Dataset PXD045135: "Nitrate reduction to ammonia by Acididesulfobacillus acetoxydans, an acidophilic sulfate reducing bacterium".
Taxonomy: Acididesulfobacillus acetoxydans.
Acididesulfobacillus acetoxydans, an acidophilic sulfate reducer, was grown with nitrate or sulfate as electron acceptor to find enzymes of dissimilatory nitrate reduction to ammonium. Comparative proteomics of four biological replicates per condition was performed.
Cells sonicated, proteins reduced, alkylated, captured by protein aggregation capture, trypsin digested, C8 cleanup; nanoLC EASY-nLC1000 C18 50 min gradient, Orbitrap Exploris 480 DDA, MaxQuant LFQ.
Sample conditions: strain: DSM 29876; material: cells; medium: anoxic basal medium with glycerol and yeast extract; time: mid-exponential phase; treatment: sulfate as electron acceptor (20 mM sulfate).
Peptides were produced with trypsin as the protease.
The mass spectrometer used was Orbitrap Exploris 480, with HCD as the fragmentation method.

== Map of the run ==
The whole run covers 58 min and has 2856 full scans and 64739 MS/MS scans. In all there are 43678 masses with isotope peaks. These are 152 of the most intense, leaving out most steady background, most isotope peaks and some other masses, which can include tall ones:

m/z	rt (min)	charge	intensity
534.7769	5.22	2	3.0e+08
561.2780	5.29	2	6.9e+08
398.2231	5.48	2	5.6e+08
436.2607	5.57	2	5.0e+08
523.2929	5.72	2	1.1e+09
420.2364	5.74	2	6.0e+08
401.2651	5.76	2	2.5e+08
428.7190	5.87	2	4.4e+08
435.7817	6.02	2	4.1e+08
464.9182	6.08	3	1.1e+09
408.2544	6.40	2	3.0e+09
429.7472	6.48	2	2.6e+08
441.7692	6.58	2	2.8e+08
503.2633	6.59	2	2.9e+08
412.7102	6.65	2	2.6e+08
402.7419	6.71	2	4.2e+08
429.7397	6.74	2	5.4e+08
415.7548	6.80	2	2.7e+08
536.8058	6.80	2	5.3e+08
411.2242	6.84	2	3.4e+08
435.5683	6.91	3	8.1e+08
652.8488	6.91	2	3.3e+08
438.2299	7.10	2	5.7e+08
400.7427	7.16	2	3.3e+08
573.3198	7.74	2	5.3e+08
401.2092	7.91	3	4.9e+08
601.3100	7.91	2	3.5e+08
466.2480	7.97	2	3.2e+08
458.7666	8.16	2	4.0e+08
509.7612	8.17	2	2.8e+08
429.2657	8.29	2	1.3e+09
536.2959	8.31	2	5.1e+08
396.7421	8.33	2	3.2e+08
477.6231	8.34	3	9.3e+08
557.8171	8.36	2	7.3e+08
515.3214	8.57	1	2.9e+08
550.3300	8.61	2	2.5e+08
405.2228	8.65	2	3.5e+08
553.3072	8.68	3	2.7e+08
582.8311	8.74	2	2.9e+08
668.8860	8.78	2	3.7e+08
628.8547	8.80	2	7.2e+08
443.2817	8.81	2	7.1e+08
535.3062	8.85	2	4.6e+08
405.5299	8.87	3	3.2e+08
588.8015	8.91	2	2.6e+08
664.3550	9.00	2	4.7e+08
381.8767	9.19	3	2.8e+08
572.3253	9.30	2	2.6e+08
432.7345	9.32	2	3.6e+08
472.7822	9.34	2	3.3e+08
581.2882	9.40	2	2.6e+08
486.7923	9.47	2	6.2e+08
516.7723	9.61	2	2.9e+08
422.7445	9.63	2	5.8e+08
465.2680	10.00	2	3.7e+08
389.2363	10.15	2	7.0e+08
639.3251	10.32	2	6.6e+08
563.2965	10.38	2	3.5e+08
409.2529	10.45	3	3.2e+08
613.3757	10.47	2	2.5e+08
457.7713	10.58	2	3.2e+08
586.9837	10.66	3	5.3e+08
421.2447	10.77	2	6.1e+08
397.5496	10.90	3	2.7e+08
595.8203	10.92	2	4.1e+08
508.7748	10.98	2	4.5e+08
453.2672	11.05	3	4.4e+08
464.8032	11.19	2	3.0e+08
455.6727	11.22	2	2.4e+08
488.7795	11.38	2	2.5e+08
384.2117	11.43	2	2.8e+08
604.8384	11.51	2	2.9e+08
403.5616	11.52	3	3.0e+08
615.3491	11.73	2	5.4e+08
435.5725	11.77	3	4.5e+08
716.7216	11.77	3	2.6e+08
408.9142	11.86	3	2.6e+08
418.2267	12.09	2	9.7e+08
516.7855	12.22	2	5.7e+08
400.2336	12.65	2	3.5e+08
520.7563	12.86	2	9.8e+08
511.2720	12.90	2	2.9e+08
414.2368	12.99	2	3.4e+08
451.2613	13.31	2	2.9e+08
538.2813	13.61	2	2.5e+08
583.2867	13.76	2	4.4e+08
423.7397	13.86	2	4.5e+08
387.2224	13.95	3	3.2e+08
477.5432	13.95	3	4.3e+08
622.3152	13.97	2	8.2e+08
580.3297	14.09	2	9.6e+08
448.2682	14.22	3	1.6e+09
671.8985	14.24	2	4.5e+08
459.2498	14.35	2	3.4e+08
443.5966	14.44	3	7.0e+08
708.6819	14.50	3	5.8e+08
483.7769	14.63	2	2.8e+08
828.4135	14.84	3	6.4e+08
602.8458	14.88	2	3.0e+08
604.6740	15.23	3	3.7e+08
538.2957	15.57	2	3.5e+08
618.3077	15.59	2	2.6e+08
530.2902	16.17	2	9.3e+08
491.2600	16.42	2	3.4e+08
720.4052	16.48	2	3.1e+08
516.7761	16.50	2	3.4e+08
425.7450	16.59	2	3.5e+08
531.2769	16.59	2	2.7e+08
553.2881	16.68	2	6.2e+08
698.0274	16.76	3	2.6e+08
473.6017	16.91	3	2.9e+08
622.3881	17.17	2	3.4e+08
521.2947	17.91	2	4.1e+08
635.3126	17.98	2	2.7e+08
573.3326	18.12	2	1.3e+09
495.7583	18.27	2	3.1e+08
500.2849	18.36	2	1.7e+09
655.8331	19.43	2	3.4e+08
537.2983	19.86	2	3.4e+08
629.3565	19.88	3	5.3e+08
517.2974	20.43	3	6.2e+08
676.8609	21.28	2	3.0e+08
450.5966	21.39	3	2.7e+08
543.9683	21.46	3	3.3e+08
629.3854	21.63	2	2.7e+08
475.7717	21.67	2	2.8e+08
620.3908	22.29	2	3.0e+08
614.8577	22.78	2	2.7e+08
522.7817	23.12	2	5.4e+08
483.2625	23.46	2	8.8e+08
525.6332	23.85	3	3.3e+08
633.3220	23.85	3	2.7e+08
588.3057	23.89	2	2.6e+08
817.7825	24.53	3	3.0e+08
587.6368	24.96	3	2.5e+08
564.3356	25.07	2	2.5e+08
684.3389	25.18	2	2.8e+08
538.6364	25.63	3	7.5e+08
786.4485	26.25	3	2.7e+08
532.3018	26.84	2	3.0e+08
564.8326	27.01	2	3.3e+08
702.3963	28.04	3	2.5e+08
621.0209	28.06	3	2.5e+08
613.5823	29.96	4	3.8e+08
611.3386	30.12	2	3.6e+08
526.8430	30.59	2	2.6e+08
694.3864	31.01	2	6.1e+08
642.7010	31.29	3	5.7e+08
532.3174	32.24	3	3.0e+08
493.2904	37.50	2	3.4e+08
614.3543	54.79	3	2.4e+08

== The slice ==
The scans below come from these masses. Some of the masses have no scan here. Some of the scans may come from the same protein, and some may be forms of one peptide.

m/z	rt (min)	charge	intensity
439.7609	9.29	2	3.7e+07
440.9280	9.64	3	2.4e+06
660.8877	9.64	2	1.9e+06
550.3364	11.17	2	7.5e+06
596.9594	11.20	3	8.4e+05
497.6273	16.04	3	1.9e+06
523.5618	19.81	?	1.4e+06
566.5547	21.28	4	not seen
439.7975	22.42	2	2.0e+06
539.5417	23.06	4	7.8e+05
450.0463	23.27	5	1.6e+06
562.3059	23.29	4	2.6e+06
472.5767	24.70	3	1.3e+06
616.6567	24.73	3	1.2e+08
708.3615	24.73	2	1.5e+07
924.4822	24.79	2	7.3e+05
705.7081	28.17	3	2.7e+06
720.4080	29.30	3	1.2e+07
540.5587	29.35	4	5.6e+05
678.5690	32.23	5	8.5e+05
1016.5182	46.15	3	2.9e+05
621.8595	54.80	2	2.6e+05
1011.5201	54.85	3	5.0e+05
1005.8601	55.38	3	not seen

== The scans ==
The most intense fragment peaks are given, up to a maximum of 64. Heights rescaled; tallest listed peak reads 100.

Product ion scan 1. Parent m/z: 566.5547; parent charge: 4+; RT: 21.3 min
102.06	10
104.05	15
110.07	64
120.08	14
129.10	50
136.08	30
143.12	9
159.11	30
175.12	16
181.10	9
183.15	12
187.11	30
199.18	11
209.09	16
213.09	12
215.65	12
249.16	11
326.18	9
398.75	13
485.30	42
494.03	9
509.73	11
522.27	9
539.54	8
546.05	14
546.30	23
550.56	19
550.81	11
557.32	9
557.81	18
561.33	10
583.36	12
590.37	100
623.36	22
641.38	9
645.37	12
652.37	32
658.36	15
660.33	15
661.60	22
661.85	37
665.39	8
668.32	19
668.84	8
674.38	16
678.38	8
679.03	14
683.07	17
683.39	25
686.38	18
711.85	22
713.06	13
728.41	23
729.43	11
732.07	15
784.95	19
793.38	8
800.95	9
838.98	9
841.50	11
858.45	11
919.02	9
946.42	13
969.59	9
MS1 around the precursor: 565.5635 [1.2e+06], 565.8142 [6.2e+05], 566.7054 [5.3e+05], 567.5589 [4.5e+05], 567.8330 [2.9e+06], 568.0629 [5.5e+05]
Explained peaks:
immonium E 102.06
immonium M 104.05
immonium H 110.07
immonium Y 136.08
y1 175.12
y3²⁺ 215.65
y8²⁺ 485.30
y16⁴⁺ 494.03
y10²⁺ 590.37
y16³⁺ 658.36
b8 946.42
y8 969.59
Top candidate: M(ox)AAHLENYHPLPVTLEVRR as its M+1 isotope, probability 0.60; or MAAH(ox)LENYHPLPVTLEVRR as its M+1 isotope, probability 0.05; or something unlisted, probability 0.35
Too few site-determining ions to place the modification firmly.

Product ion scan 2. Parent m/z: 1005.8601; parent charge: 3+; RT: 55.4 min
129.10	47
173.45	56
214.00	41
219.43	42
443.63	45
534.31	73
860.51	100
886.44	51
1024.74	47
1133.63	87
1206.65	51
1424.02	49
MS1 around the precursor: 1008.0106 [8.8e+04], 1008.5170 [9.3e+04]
Explained peaks:
y4 534.31
y8 860.51
y11 1133.63
Top candidate: KTSFQAMPFPVFMQELMAAGGLVPYVR, probability 0.60; or something unlisted, probability 0.40

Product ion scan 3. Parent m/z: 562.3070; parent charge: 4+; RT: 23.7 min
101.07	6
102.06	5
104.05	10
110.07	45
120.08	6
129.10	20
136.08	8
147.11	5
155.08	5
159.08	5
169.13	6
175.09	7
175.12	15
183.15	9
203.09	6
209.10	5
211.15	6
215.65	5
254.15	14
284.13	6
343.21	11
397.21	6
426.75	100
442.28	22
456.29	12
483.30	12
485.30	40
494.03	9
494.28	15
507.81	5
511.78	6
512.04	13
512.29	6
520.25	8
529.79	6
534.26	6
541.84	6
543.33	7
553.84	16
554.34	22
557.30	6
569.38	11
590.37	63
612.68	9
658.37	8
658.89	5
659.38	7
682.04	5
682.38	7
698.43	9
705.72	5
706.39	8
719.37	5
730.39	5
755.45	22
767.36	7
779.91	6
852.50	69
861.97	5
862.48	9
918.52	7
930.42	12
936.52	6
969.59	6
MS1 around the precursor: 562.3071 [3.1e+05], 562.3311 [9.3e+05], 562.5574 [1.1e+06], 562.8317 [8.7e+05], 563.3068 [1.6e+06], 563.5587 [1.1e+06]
Explained peaks:
immonium E 102.06
immonium M 104.05
immonium H 110.07
immonium Y 136.08
a2 175.09
y1 175.12
b2 203.09
y3²⁺ 215.65
y8²⁺ 485.30
y16⁴⁺ 494.03
y16⁴⁺ 13C 494.28
y17⁴⁺ 511.78
y17⁴⁺ 13C 512.04
y17⁴⁺ 13C2 512.29
int(LENY) 520.25
y9²⁺ 541.84
y10²⁺ 590.37
y15³⁺ 612.68
y16³⁺ 658.37
y11²⁺ 658.89
y17³⁺ 682.04
y17³⁺ 13C 682.38
y18³⁺ 705.72
b7 767.36
y14²⁺ 861.97
y14²⁺ 13C 862.48
y15²⁺ 918.52
b8 930.42
y8 969.59
Top candidate: MAAHLENYHPLPVTLEVRR, probability 0.99
Apparently also in the isolation window: ASLPGEILPAR, charge 2, m/z 562.33; its peaks: b2 159.08, y3 343.21, y4 456.29, y5 569.38, y6 698.43, y7 755.45, y8 852.50

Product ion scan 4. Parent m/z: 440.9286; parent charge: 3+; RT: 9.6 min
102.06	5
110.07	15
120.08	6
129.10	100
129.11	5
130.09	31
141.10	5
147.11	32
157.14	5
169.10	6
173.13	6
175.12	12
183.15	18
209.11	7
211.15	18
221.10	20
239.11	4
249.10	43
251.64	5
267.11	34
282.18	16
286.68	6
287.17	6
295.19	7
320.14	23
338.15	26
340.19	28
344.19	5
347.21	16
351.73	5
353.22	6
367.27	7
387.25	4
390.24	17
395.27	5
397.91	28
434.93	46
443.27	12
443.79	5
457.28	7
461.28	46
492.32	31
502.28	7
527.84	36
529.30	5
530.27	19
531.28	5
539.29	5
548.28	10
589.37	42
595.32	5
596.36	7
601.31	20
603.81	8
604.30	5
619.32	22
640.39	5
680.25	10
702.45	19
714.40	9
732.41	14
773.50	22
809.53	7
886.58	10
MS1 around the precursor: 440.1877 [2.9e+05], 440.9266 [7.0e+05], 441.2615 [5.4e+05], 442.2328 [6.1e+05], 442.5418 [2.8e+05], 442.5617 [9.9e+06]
Explained peaks:
a1 102.06
immonium H 110.07
y1-H2O 129.10
y1-NH3 130.09
int(AP-CO) 141.10
y1 147.11
int(AP) 169.10
int(PL-CO) 183.15
int(HA) 209.11
int(PL) 211.15
a2 239.11
b2-H2O 249.10
b2 267.11
int(APL) 282.18
y6-NH3²⁺ 286.68
int(KAS) 287.17
y6²⁺ 295.19
b3-H2O 320.14
b3 338.15
int(KASG) 344.19
y7²⁺ 351.73
int(APLA) 353.22
y8²⁺ 387.25
y4 390.24
int(PLAI) 395.27
y12³⁺ 397.91
parent-H2O³⁺ 434.93
y5-H2O 443.27
y9²⁺ 443.79
y5 461.28
y10²⁺ 492.32
y11²⁺ 527.84
b11-H2O²⁺ 529.30
b5-H2O 530.27
b5 548.28
y6 589.37
b6-H2O 601.31
b6 619.32
y7 702.45
b7-H2O 714.40
b7 732.41
y8 773.50
y9 886.58
Top candidate: EHAPLAIKASGVK, probability 0.99

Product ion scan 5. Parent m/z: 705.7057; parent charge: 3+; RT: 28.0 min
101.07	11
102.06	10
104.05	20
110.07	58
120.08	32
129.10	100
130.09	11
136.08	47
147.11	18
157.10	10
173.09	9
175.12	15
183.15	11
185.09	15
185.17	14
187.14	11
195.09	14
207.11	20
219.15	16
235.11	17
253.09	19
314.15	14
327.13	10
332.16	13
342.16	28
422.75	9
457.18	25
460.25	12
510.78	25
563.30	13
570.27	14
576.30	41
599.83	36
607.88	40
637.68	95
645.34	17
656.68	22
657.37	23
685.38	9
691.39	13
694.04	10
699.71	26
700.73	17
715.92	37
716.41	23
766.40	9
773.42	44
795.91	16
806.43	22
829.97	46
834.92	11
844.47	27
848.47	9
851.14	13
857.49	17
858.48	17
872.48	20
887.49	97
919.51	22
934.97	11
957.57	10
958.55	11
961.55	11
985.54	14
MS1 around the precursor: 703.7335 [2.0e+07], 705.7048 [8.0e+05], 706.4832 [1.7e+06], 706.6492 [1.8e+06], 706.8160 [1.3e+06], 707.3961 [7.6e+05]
Explained peaks:
immonium H 110.07
immonium F 120.08
immonium Y 136.08
y1 175.12
b3 342.16
b4 457.18
b5 570.27
y10²⁺ 607.88
y16³⁺ 637.68
parent-H2O³⁺ 699.71
y12²⁺ 715.92
y13²⁺ 773.42
y14²⁺ 829.97
y7-NH3 872.48
y15²⁺ 887.49
Top candidate: FGHDIDTDVIIPARYLNR, probability 0.90

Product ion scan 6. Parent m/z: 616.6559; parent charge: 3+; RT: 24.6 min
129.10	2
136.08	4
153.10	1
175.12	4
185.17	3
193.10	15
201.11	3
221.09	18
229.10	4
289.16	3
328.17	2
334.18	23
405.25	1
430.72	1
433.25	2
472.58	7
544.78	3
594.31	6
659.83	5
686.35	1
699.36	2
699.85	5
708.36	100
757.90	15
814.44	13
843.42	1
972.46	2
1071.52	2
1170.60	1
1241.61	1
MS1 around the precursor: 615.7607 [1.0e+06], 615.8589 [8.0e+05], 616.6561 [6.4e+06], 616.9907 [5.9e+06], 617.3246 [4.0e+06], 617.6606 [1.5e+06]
Explained peaks:
immonium Y 136.08
y1 175.12
a2 193.10
int(PM-CO) 201.11
b2 221.09
int(PM) 229.10
int(VPM) 328.17
b3 334.18
a4 405.25
y7²⁺ 430.72
b4 433.25
y9²⁺ 544.78
y10²⁺ 594.31
y11²⁺ 659.83
y12-H2O²⁺ 699.36
y12-NH3²⁺ 699.85
y12²⁺ 708.36
y13²⁺ 757.90
y14²⁺ 814.44
y7-NH3 843.42
y8-NH3 972.46
y9-NH3 1071.52
y10-NH3 1170.60
Top candidate: GYLVPMVVEQTNRGER, probability 0.99

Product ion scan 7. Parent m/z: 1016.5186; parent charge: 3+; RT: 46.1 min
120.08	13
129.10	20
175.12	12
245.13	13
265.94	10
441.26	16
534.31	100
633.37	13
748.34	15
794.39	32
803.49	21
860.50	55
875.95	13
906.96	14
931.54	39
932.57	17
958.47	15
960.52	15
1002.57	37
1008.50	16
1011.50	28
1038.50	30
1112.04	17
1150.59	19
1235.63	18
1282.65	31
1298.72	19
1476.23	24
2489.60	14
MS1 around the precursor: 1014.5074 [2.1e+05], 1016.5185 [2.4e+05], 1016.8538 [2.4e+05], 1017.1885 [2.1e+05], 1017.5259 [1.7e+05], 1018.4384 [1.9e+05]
Explained peaks:
immonium F 120.08
y1 175.12
int(PF) 245.13
y4 534.31
y5 633.37
int(PVFM(ox)QE) 748.34
b7 794.39
y7 803.49
y8 860.50
y9 931.54
y10 1002.57
b9 1038.50
Top candidate: KTSFQAMPFPVFM(ox)QELM(ox)AAGGLVPYVR, probability 0.90

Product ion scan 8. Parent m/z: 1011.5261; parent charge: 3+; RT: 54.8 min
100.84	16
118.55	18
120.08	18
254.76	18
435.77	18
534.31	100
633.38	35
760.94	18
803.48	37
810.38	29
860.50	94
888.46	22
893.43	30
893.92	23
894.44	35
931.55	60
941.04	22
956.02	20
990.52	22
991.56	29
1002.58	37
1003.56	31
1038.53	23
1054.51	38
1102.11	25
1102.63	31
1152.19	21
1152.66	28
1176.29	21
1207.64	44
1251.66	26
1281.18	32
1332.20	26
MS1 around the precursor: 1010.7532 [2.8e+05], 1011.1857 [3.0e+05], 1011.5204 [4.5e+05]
Explained peaks:
immonium F 120.08
y4 534.31
y5 633.38
y7 803.48
b7 810.38
y8 860.50
b15²⁺ 893.43
y9 931.55
y10 1002.58
b9 1054.51
Top candidate: KTSFQAM(ox)PFPVFMQELMAAGGLVPYVR as its M+1 isotope, probability 0.85; or something unlisted, probability 0.15

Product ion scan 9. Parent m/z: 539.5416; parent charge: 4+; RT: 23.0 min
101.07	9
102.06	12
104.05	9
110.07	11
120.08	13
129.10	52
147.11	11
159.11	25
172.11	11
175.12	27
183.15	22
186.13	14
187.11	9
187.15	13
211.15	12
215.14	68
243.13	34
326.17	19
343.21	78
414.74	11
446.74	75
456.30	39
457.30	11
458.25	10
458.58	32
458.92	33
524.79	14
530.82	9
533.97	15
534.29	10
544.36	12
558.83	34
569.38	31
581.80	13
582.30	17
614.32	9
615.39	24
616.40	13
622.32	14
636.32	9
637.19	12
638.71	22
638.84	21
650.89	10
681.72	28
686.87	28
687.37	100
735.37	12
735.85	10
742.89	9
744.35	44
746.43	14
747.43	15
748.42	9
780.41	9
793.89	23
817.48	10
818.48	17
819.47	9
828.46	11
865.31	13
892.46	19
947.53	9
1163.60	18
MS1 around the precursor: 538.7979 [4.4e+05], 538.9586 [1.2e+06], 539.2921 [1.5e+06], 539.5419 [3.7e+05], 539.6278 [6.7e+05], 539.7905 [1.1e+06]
Explained peaks:
immonium H 110.07
immonium F 120.08
y3²⁺ 172.11
y1 175.12
b2 186.13
y3 343.21
y4 456.30
y5 569.38
b11²⁺ 636.32
b13-NH3²⁺ 735.85
b13²⁺ 744.35
b14²⁺ 793.89
Top candidate: GKAW(ox)KFGHDIDTDVIIPAR, probability 0.30; or something unlisted, probability 0.70

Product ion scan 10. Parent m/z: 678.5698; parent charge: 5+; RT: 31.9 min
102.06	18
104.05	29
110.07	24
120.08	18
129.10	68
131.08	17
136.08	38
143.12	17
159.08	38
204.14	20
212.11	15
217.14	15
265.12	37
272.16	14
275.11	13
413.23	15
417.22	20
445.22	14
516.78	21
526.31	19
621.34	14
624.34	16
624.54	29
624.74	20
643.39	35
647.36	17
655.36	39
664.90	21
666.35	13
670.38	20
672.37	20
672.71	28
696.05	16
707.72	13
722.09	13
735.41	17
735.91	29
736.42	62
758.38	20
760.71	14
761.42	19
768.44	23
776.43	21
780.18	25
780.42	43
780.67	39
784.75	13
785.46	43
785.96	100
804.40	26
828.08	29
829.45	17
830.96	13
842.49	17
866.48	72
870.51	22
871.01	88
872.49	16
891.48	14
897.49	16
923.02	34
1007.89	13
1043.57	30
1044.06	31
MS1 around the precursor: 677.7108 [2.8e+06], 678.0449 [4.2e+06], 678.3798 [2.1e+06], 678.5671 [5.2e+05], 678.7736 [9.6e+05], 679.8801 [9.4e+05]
Explained peaks:
immonium E 102.06
immonium H 110.07
a2 131.08
b2 159.08
b3 272.16
y3 413.23
y4 526.31
y29⁵⁺ 624.34
y29⁵⁺ 13C 624.54
y29⁵⁺ 13C2 624.74
y5 655.36
y20³⁺ 696.05
y6 768.44
b16²⁺ 842.49
y7 897.49
y20²⁺ 1043.57
Top candidate: SALPNSEILIHQPLIGGHGLSGQATEIEIHTR, probability 0.90

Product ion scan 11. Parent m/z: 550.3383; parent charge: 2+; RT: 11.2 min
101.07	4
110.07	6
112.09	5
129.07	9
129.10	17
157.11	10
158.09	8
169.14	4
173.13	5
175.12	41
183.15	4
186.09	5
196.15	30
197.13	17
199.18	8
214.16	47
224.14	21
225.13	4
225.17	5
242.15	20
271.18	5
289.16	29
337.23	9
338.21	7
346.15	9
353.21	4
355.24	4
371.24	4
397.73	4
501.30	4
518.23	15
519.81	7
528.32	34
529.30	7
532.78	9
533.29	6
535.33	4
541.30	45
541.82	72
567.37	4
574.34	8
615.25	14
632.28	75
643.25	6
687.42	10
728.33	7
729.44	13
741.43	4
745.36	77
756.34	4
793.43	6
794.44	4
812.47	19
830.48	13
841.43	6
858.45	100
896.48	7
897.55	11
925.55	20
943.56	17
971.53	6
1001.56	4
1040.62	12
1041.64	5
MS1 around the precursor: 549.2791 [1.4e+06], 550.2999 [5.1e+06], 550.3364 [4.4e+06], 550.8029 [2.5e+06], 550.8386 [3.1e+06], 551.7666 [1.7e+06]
Explained peaks:
immonium R-NH3 112.09
y1-H2O 157.11
y1-NH3 158.09
y1 175.12
y2-NH3 271.18
b3 371.24
b8-H2O²⁺ 397.73
parent-NH3²⁺ 541.82
b5 567.37
b7 741.43
b8 812.47
y8 830.48
a9 897.55
b9 925.55
y9 943.56
Top candidate: RITPVSSALR, probability 0.99

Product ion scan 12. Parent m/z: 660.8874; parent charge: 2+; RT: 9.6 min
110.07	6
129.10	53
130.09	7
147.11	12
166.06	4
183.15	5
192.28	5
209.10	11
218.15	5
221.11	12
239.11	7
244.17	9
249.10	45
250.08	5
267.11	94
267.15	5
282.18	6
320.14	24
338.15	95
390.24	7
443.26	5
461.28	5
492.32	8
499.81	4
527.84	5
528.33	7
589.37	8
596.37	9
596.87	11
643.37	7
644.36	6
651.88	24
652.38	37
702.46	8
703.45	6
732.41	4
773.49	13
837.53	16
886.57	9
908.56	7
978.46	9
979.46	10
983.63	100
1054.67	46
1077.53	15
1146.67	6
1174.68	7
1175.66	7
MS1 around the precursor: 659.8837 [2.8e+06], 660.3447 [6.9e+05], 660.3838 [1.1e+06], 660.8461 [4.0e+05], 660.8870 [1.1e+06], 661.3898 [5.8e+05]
Same neutral mass as scan 4, in a different charge state and at about the same time. The peaks in common include that scan's y4, y5, y6, y7, y8, y9, y10²⁺ and y11²⁺.
Explained peaks:
immonium H 110.07
y1-H2O 129.10
y1-NH3 130.09
y1 147.11
int(HA) 209.10
a2 239.11
b2-H2O 249.10
b2 267.11
int(APL) 282.18
b3-H2O 320.14
b3 338.15
y4 390.24
y5-H2O 443.26
y5 461.28
y10²⁺ 492.32
y11²⁺ 527.84
y6 589.37
y12²⁺ 596.37
y12²⁺ 13C 596.87
parent-H2O²⁺ 651.88
parent-NH3²⁺ 652.38
y7 702.46
b7 732.41
y8 773.49
y9 886.57
y10 983.63
y11 1054.67
y12-NH3 1174.68
Top candidate: EHAPLAIKASGVK, probability 0.99

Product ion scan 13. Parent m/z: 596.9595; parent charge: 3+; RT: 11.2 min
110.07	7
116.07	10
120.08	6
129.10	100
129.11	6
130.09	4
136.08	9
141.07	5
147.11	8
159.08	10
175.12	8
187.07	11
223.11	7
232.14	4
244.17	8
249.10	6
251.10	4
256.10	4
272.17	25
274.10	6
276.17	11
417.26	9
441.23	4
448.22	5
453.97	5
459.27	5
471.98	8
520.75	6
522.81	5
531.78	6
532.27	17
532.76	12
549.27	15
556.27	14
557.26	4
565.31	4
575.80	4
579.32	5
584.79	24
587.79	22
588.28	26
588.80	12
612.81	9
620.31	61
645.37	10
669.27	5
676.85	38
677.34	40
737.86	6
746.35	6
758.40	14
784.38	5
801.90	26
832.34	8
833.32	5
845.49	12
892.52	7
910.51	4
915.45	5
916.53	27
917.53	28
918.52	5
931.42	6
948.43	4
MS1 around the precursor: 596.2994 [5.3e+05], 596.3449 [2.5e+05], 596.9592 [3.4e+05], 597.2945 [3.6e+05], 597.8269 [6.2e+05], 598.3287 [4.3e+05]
Explained peaks:
y1-H2O 129.10
immonium R 129.11
y1-NH3 130.09
immonium Y 136.08
y1 147.11
a2 159.08
b2 187.07
b3-H2O 256.10
b3 274.10
y7²⁺ 441.23
y10²⁺ 584.79
y11²⁺ 620.31
y12²⁺ 676.85
y13²⁺ 758.40
y14²⁺ 801.90
Top candidate: GESYLAGTEYRDSGRK, probability 0.99

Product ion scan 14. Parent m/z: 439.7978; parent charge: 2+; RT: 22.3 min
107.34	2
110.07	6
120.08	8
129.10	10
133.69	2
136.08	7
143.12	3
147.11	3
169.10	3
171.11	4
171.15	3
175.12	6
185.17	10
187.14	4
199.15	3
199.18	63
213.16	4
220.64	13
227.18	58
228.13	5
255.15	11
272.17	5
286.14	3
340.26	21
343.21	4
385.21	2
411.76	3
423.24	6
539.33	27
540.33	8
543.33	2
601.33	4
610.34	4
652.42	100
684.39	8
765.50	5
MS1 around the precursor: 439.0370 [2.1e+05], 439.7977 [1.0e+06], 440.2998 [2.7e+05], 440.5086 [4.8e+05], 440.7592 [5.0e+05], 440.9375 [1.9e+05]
Explained peaks:
int(PA) 169.10
y1 175.12
int(LV-CO) 185.17
a2 199.18
int(LV) 213.16
y4²⁺ 220.64
b2 227.18
y2-NH3 255.15
y2 272.17
b3 340.26
y3 343.21
y4-NH3 423.24
y5 539.33
y6 652.42
y7 765.50
Top candidate: LILVPAPR, probability 0.99

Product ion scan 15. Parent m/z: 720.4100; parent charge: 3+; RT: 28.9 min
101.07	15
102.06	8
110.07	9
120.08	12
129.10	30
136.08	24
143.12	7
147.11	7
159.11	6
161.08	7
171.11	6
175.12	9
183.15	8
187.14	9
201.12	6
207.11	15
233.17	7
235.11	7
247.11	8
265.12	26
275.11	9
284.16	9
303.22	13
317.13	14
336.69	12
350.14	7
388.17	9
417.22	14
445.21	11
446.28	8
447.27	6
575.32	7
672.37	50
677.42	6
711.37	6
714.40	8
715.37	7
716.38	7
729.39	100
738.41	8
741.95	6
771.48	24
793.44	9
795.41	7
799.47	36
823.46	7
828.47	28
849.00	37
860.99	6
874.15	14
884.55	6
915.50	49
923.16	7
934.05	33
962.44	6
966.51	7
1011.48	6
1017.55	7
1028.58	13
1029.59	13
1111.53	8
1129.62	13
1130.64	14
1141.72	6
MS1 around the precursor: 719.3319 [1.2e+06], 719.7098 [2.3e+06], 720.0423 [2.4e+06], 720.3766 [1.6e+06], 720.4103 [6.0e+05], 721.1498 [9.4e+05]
Explained peaks:
a1 102.06
y1-H2O 129.10
immonium Y 136.08
y1 147.11
a2 265.12
b2-H2O 275.11
b3 350.14
b4-H2O 445.21
parent-H2O³⁺ 714.40
y13²⁺ 741.95
y7 771.48
y14²⁺ 799.47
y15²⁺ 849.00
y8 884.55
y17²⁺ 934.05
Top candidate: EYGLVDEVIEKIPVKDGKK, probability 0.99
Apparently also in the isolation window: GMQATNTGGPITISVGPETLGR, charge 3, m/z 719.71; its peaks: y1 175.12, b3 317.13, b4 388.17, y4 446.28, y5 575.32, y6 672.37, y7 729.39, y8 828.47, y9 915.50, y10 1028.58

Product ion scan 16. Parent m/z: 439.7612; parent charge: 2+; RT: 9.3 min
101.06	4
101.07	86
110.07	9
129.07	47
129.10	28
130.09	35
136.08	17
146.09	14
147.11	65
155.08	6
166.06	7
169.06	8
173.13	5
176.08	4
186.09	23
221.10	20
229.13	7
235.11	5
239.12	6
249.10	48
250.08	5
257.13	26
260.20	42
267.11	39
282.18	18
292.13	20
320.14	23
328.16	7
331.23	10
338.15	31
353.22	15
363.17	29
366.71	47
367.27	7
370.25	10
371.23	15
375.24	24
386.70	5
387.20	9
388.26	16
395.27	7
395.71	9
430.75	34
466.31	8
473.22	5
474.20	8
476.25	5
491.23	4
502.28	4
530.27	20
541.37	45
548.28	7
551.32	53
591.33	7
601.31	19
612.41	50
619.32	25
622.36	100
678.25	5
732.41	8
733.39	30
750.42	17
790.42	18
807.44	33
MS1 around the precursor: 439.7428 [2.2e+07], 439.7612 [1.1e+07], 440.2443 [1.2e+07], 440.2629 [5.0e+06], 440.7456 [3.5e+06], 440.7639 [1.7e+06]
Relative to scan 12, this peptide measures about 442.25 Da lighter. The peaks in common include that scan's b2, b3, b7 and y1. Moved by the same mass, divided by the ion's charge: that scan's y8 to 331.23 (y3 here), y10 to 541.37 (y5 here), y11 to 612.41 (y6 here), y12²⁺ to 375.24 (y7²⁺ here).
Explained peaks:
immonium H 110.07
y1-H2O 129.10
y1-NH3 130.09
y1 147.11
a2 239.12
b2-H2O 249.10
y2 260.20
b2 267.11
int(APL) 282.18
b3-H2O 320.14
y3 331.23
b3 338.15
int(APLA) 353.22
b7²⁺ 366.71
y7²⁺ 375.24
int(PLAI) 395.27
parent-H2O²⁺ 430.75
b5-H2O 530.27
y5 541.37
b5 548.28
a6 591.33
b6-H2O 601.31
y6 612.41
b6 619.32
b7 732.41
Top candidate: EHAPLAIK, probability 0.99
Apparently also in the isolation window: AGQAYQIK, charge 2, m/z 439.74; its peaks: b2 129.07, b3 257.13, b4 328.16, y3 388.26, b5 491.23, y4 551.32, y5 622.36, y6 750.42, y7 807.44

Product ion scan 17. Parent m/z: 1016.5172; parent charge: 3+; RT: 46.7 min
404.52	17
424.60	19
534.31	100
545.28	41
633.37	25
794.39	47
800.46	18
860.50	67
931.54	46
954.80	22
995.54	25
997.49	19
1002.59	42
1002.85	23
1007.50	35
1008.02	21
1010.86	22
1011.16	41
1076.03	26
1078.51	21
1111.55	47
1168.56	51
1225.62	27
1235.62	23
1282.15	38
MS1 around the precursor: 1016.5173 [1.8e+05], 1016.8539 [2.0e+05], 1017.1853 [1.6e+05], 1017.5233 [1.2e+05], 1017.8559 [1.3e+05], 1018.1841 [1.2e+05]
The same precursor as scan 7. The peaks in common include scan 7's b7, y4, y5, y8, y9 and y10.
Explained peaks:
y4 534.31
y5 633.37
b7 794.39
y8 860.50
y9 931.54
y10 1002.59
Top candidate: KTSFQAMPFPVFM(ox)QELM(ox)AAGGLVPYVR, probability 0.55; or something unlisted, probability 0.45

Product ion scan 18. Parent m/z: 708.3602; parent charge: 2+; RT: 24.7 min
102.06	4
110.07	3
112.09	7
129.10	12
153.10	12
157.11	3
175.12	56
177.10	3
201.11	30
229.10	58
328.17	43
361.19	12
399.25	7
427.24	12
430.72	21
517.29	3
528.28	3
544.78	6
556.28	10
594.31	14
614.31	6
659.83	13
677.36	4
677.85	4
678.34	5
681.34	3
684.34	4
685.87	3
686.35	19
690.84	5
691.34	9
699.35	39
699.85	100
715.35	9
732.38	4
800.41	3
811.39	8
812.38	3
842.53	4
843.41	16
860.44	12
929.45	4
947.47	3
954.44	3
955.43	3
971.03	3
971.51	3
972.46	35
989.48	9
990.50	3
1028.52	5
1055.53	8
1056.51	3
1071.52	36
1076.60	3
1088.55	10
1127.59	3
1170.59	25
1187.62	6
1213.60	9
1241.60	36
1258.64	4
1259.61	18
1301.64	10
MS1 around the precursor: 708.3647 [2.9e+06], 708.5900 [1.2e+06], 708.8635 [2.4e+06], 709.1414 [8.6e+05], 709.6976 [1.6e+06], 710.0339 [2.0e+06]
Compared with scan 6, the neutral mass is about 432.24 Da lighter. The two peak together, so the shorter may have broken off the longer in the ion source. Recurring here: scan 6's y1, y7²⁺, y9²⁺, y10²⁺ and y11²⁺.
Explained peaks:
immonium E 102.06
immonium R-NH3 112.09
y1-H2O 157.11
y1 175.12
a2 201.11
b2 229.10
b3 328.17
y3 361.19
a4 399.25
b4 427.24
y7²⁺ 430.72
y4 517.29
y9²⁺ 544.78
b5 556.28
y10²⁺ 594.31
y5-NH3 614.31
y11²⁺ 659.83
b6 684.34
parent-H2O²⁺ 699.35
parent-NH3²⁺ 699.85
y6-NH3 715.35
y6 732.38
y7-NH3 843.41
y7 860.44
y8-NH3 972.46
y8 989.48
b9 1055.53
y9-NH3 1071.52
y9 1088.55
y10-NH3 1170.59
y10 1187.62
a11 1213.60
b11 1241.60
y11-NH3 1301.64
Top candidate: PMVVEQTNRGER, probability 0.99

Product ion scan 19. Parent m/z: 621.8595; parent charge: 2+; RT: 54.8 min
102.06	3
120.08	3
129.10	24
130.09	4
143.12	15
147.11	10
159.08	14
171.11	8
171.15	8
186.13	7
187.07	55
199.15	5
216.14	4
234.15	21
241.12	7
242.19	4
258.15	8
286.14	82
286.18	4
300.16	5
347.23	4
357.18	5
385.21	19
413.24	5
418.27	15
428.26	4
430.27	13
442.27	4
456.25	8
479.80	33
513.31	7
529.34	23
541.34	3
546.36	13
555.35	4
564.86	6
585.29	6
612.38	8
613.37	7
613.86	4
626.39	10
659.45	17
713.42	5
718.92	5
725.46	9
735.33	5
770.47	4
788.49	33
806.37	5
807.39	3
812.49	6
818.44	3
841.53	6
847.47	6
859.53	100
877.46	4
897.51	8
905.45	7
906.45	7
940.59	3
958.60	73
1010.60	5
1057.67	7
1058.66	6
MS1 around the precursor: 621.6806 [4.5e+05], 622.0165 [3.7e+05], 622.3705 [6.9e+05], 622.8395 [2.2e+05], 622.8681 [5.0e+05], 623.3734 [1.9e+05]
Explained peaks: none
Top candidate: no reliable match

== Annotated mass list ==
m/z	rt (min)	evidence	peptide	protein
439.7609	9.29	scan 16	EHAPLAIK	leuD
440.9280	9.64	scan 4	EHAPLAIKASGVK	leuD
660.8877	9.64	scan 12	EHAPLAIKASGVK	leuD
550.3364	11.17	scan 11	RITPVSSALR	Uncharacterized protein (A0A8S0XD71)
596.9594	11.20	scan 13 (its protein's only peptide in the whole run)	GESYLAGTEYRDSGRK	Uncharacterized protein (A0A8S0XWF9) (rests on one peptide)
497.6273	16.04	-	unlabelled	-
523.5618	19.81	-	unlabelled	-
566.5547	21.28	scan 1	M(ox)AAHLENYHPLPVTLEVRR as its M+1 isotope (uncertain)	Uncharacterized protein (A0A8S0XD71), if the peptide is right
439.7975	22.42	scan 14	LILVPAPR	Restriction endonuclease type II-like (A0A8S0WEW8)
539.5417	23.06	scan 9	GKAW(ox)KFGHDIDTDVIIPAR (only a guess)	leuD, if the peptide is right
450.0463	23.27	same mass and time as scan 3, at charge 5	MAAHLENYHPLPVTLEVRR	Uncharacterized protein (A0A8S0XD71)
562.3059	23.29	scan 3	MAAHLENYHPLPVTLEVRR	Uncharacterized protein (A0A8S0XD71)
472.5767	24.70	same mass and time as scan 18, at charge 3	PMVVEQTNRGER	clpP
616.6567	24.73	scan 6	GYLVPMVVEQTNRGER	clpP
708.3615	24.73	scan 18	PMVVEQTNRGER	clpP
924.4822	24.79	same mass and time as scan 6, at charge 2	GYLVPMVVEQTNRGER	clpP
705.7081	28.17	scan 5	FGHDIDTDVIIPARYLNR	leuD
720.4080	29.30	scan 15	EYGLVDEVIEKIPVKDGKK	clpP
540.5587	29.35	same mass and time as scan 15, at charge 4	EYGLVDEVIEKIPVKDGKK	clpP
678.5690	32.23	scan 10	SALPNSEILIHQPLIGGHGLSGQATEIEIHTR	clpP
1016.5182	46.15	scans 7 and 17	KTSFQAMPFPVFM(ox)QELM(ox)AAGGLVPYVR	leuD
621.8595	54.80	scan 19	unlabelled	-
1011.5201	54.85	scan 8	KTSFQAM(ox)PFPVFMQELMAAGGLVPYVR as its M+1 isotope	leuD
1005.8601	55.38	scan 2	KTSFQAMPFPVFMQELMAAGGLVPYVR (uncertain)	leuD, if the peptide is right

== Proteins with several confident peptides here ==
- Scans 3 and 11: 2 peptides of Uncharacterized protein (DEACI_4019, A0A8S0XD71). These scans cover residues 76-94 and 97-106 of its 112 residues. Scan 1 may belong here too.
- Scans 4, 5, 7, 8, 12 and 16: 4 peptides of 3-isopropylmalate dehydratase small subunit (leuD, A0A8S0W3G7). These scans cover residues 7-24, 65-77 and 130-156 of its 162 residues. Scans 2, 9 and 17 may belong here too.
- Scans 6, 10, 15 and 18: 4 peptides of ATP-dependent Clp protease proteolytic subunit (clpP, A0A8S0WKV6). These scans cover residues 2-17, 114-145 and 186-204 of its 206 residues.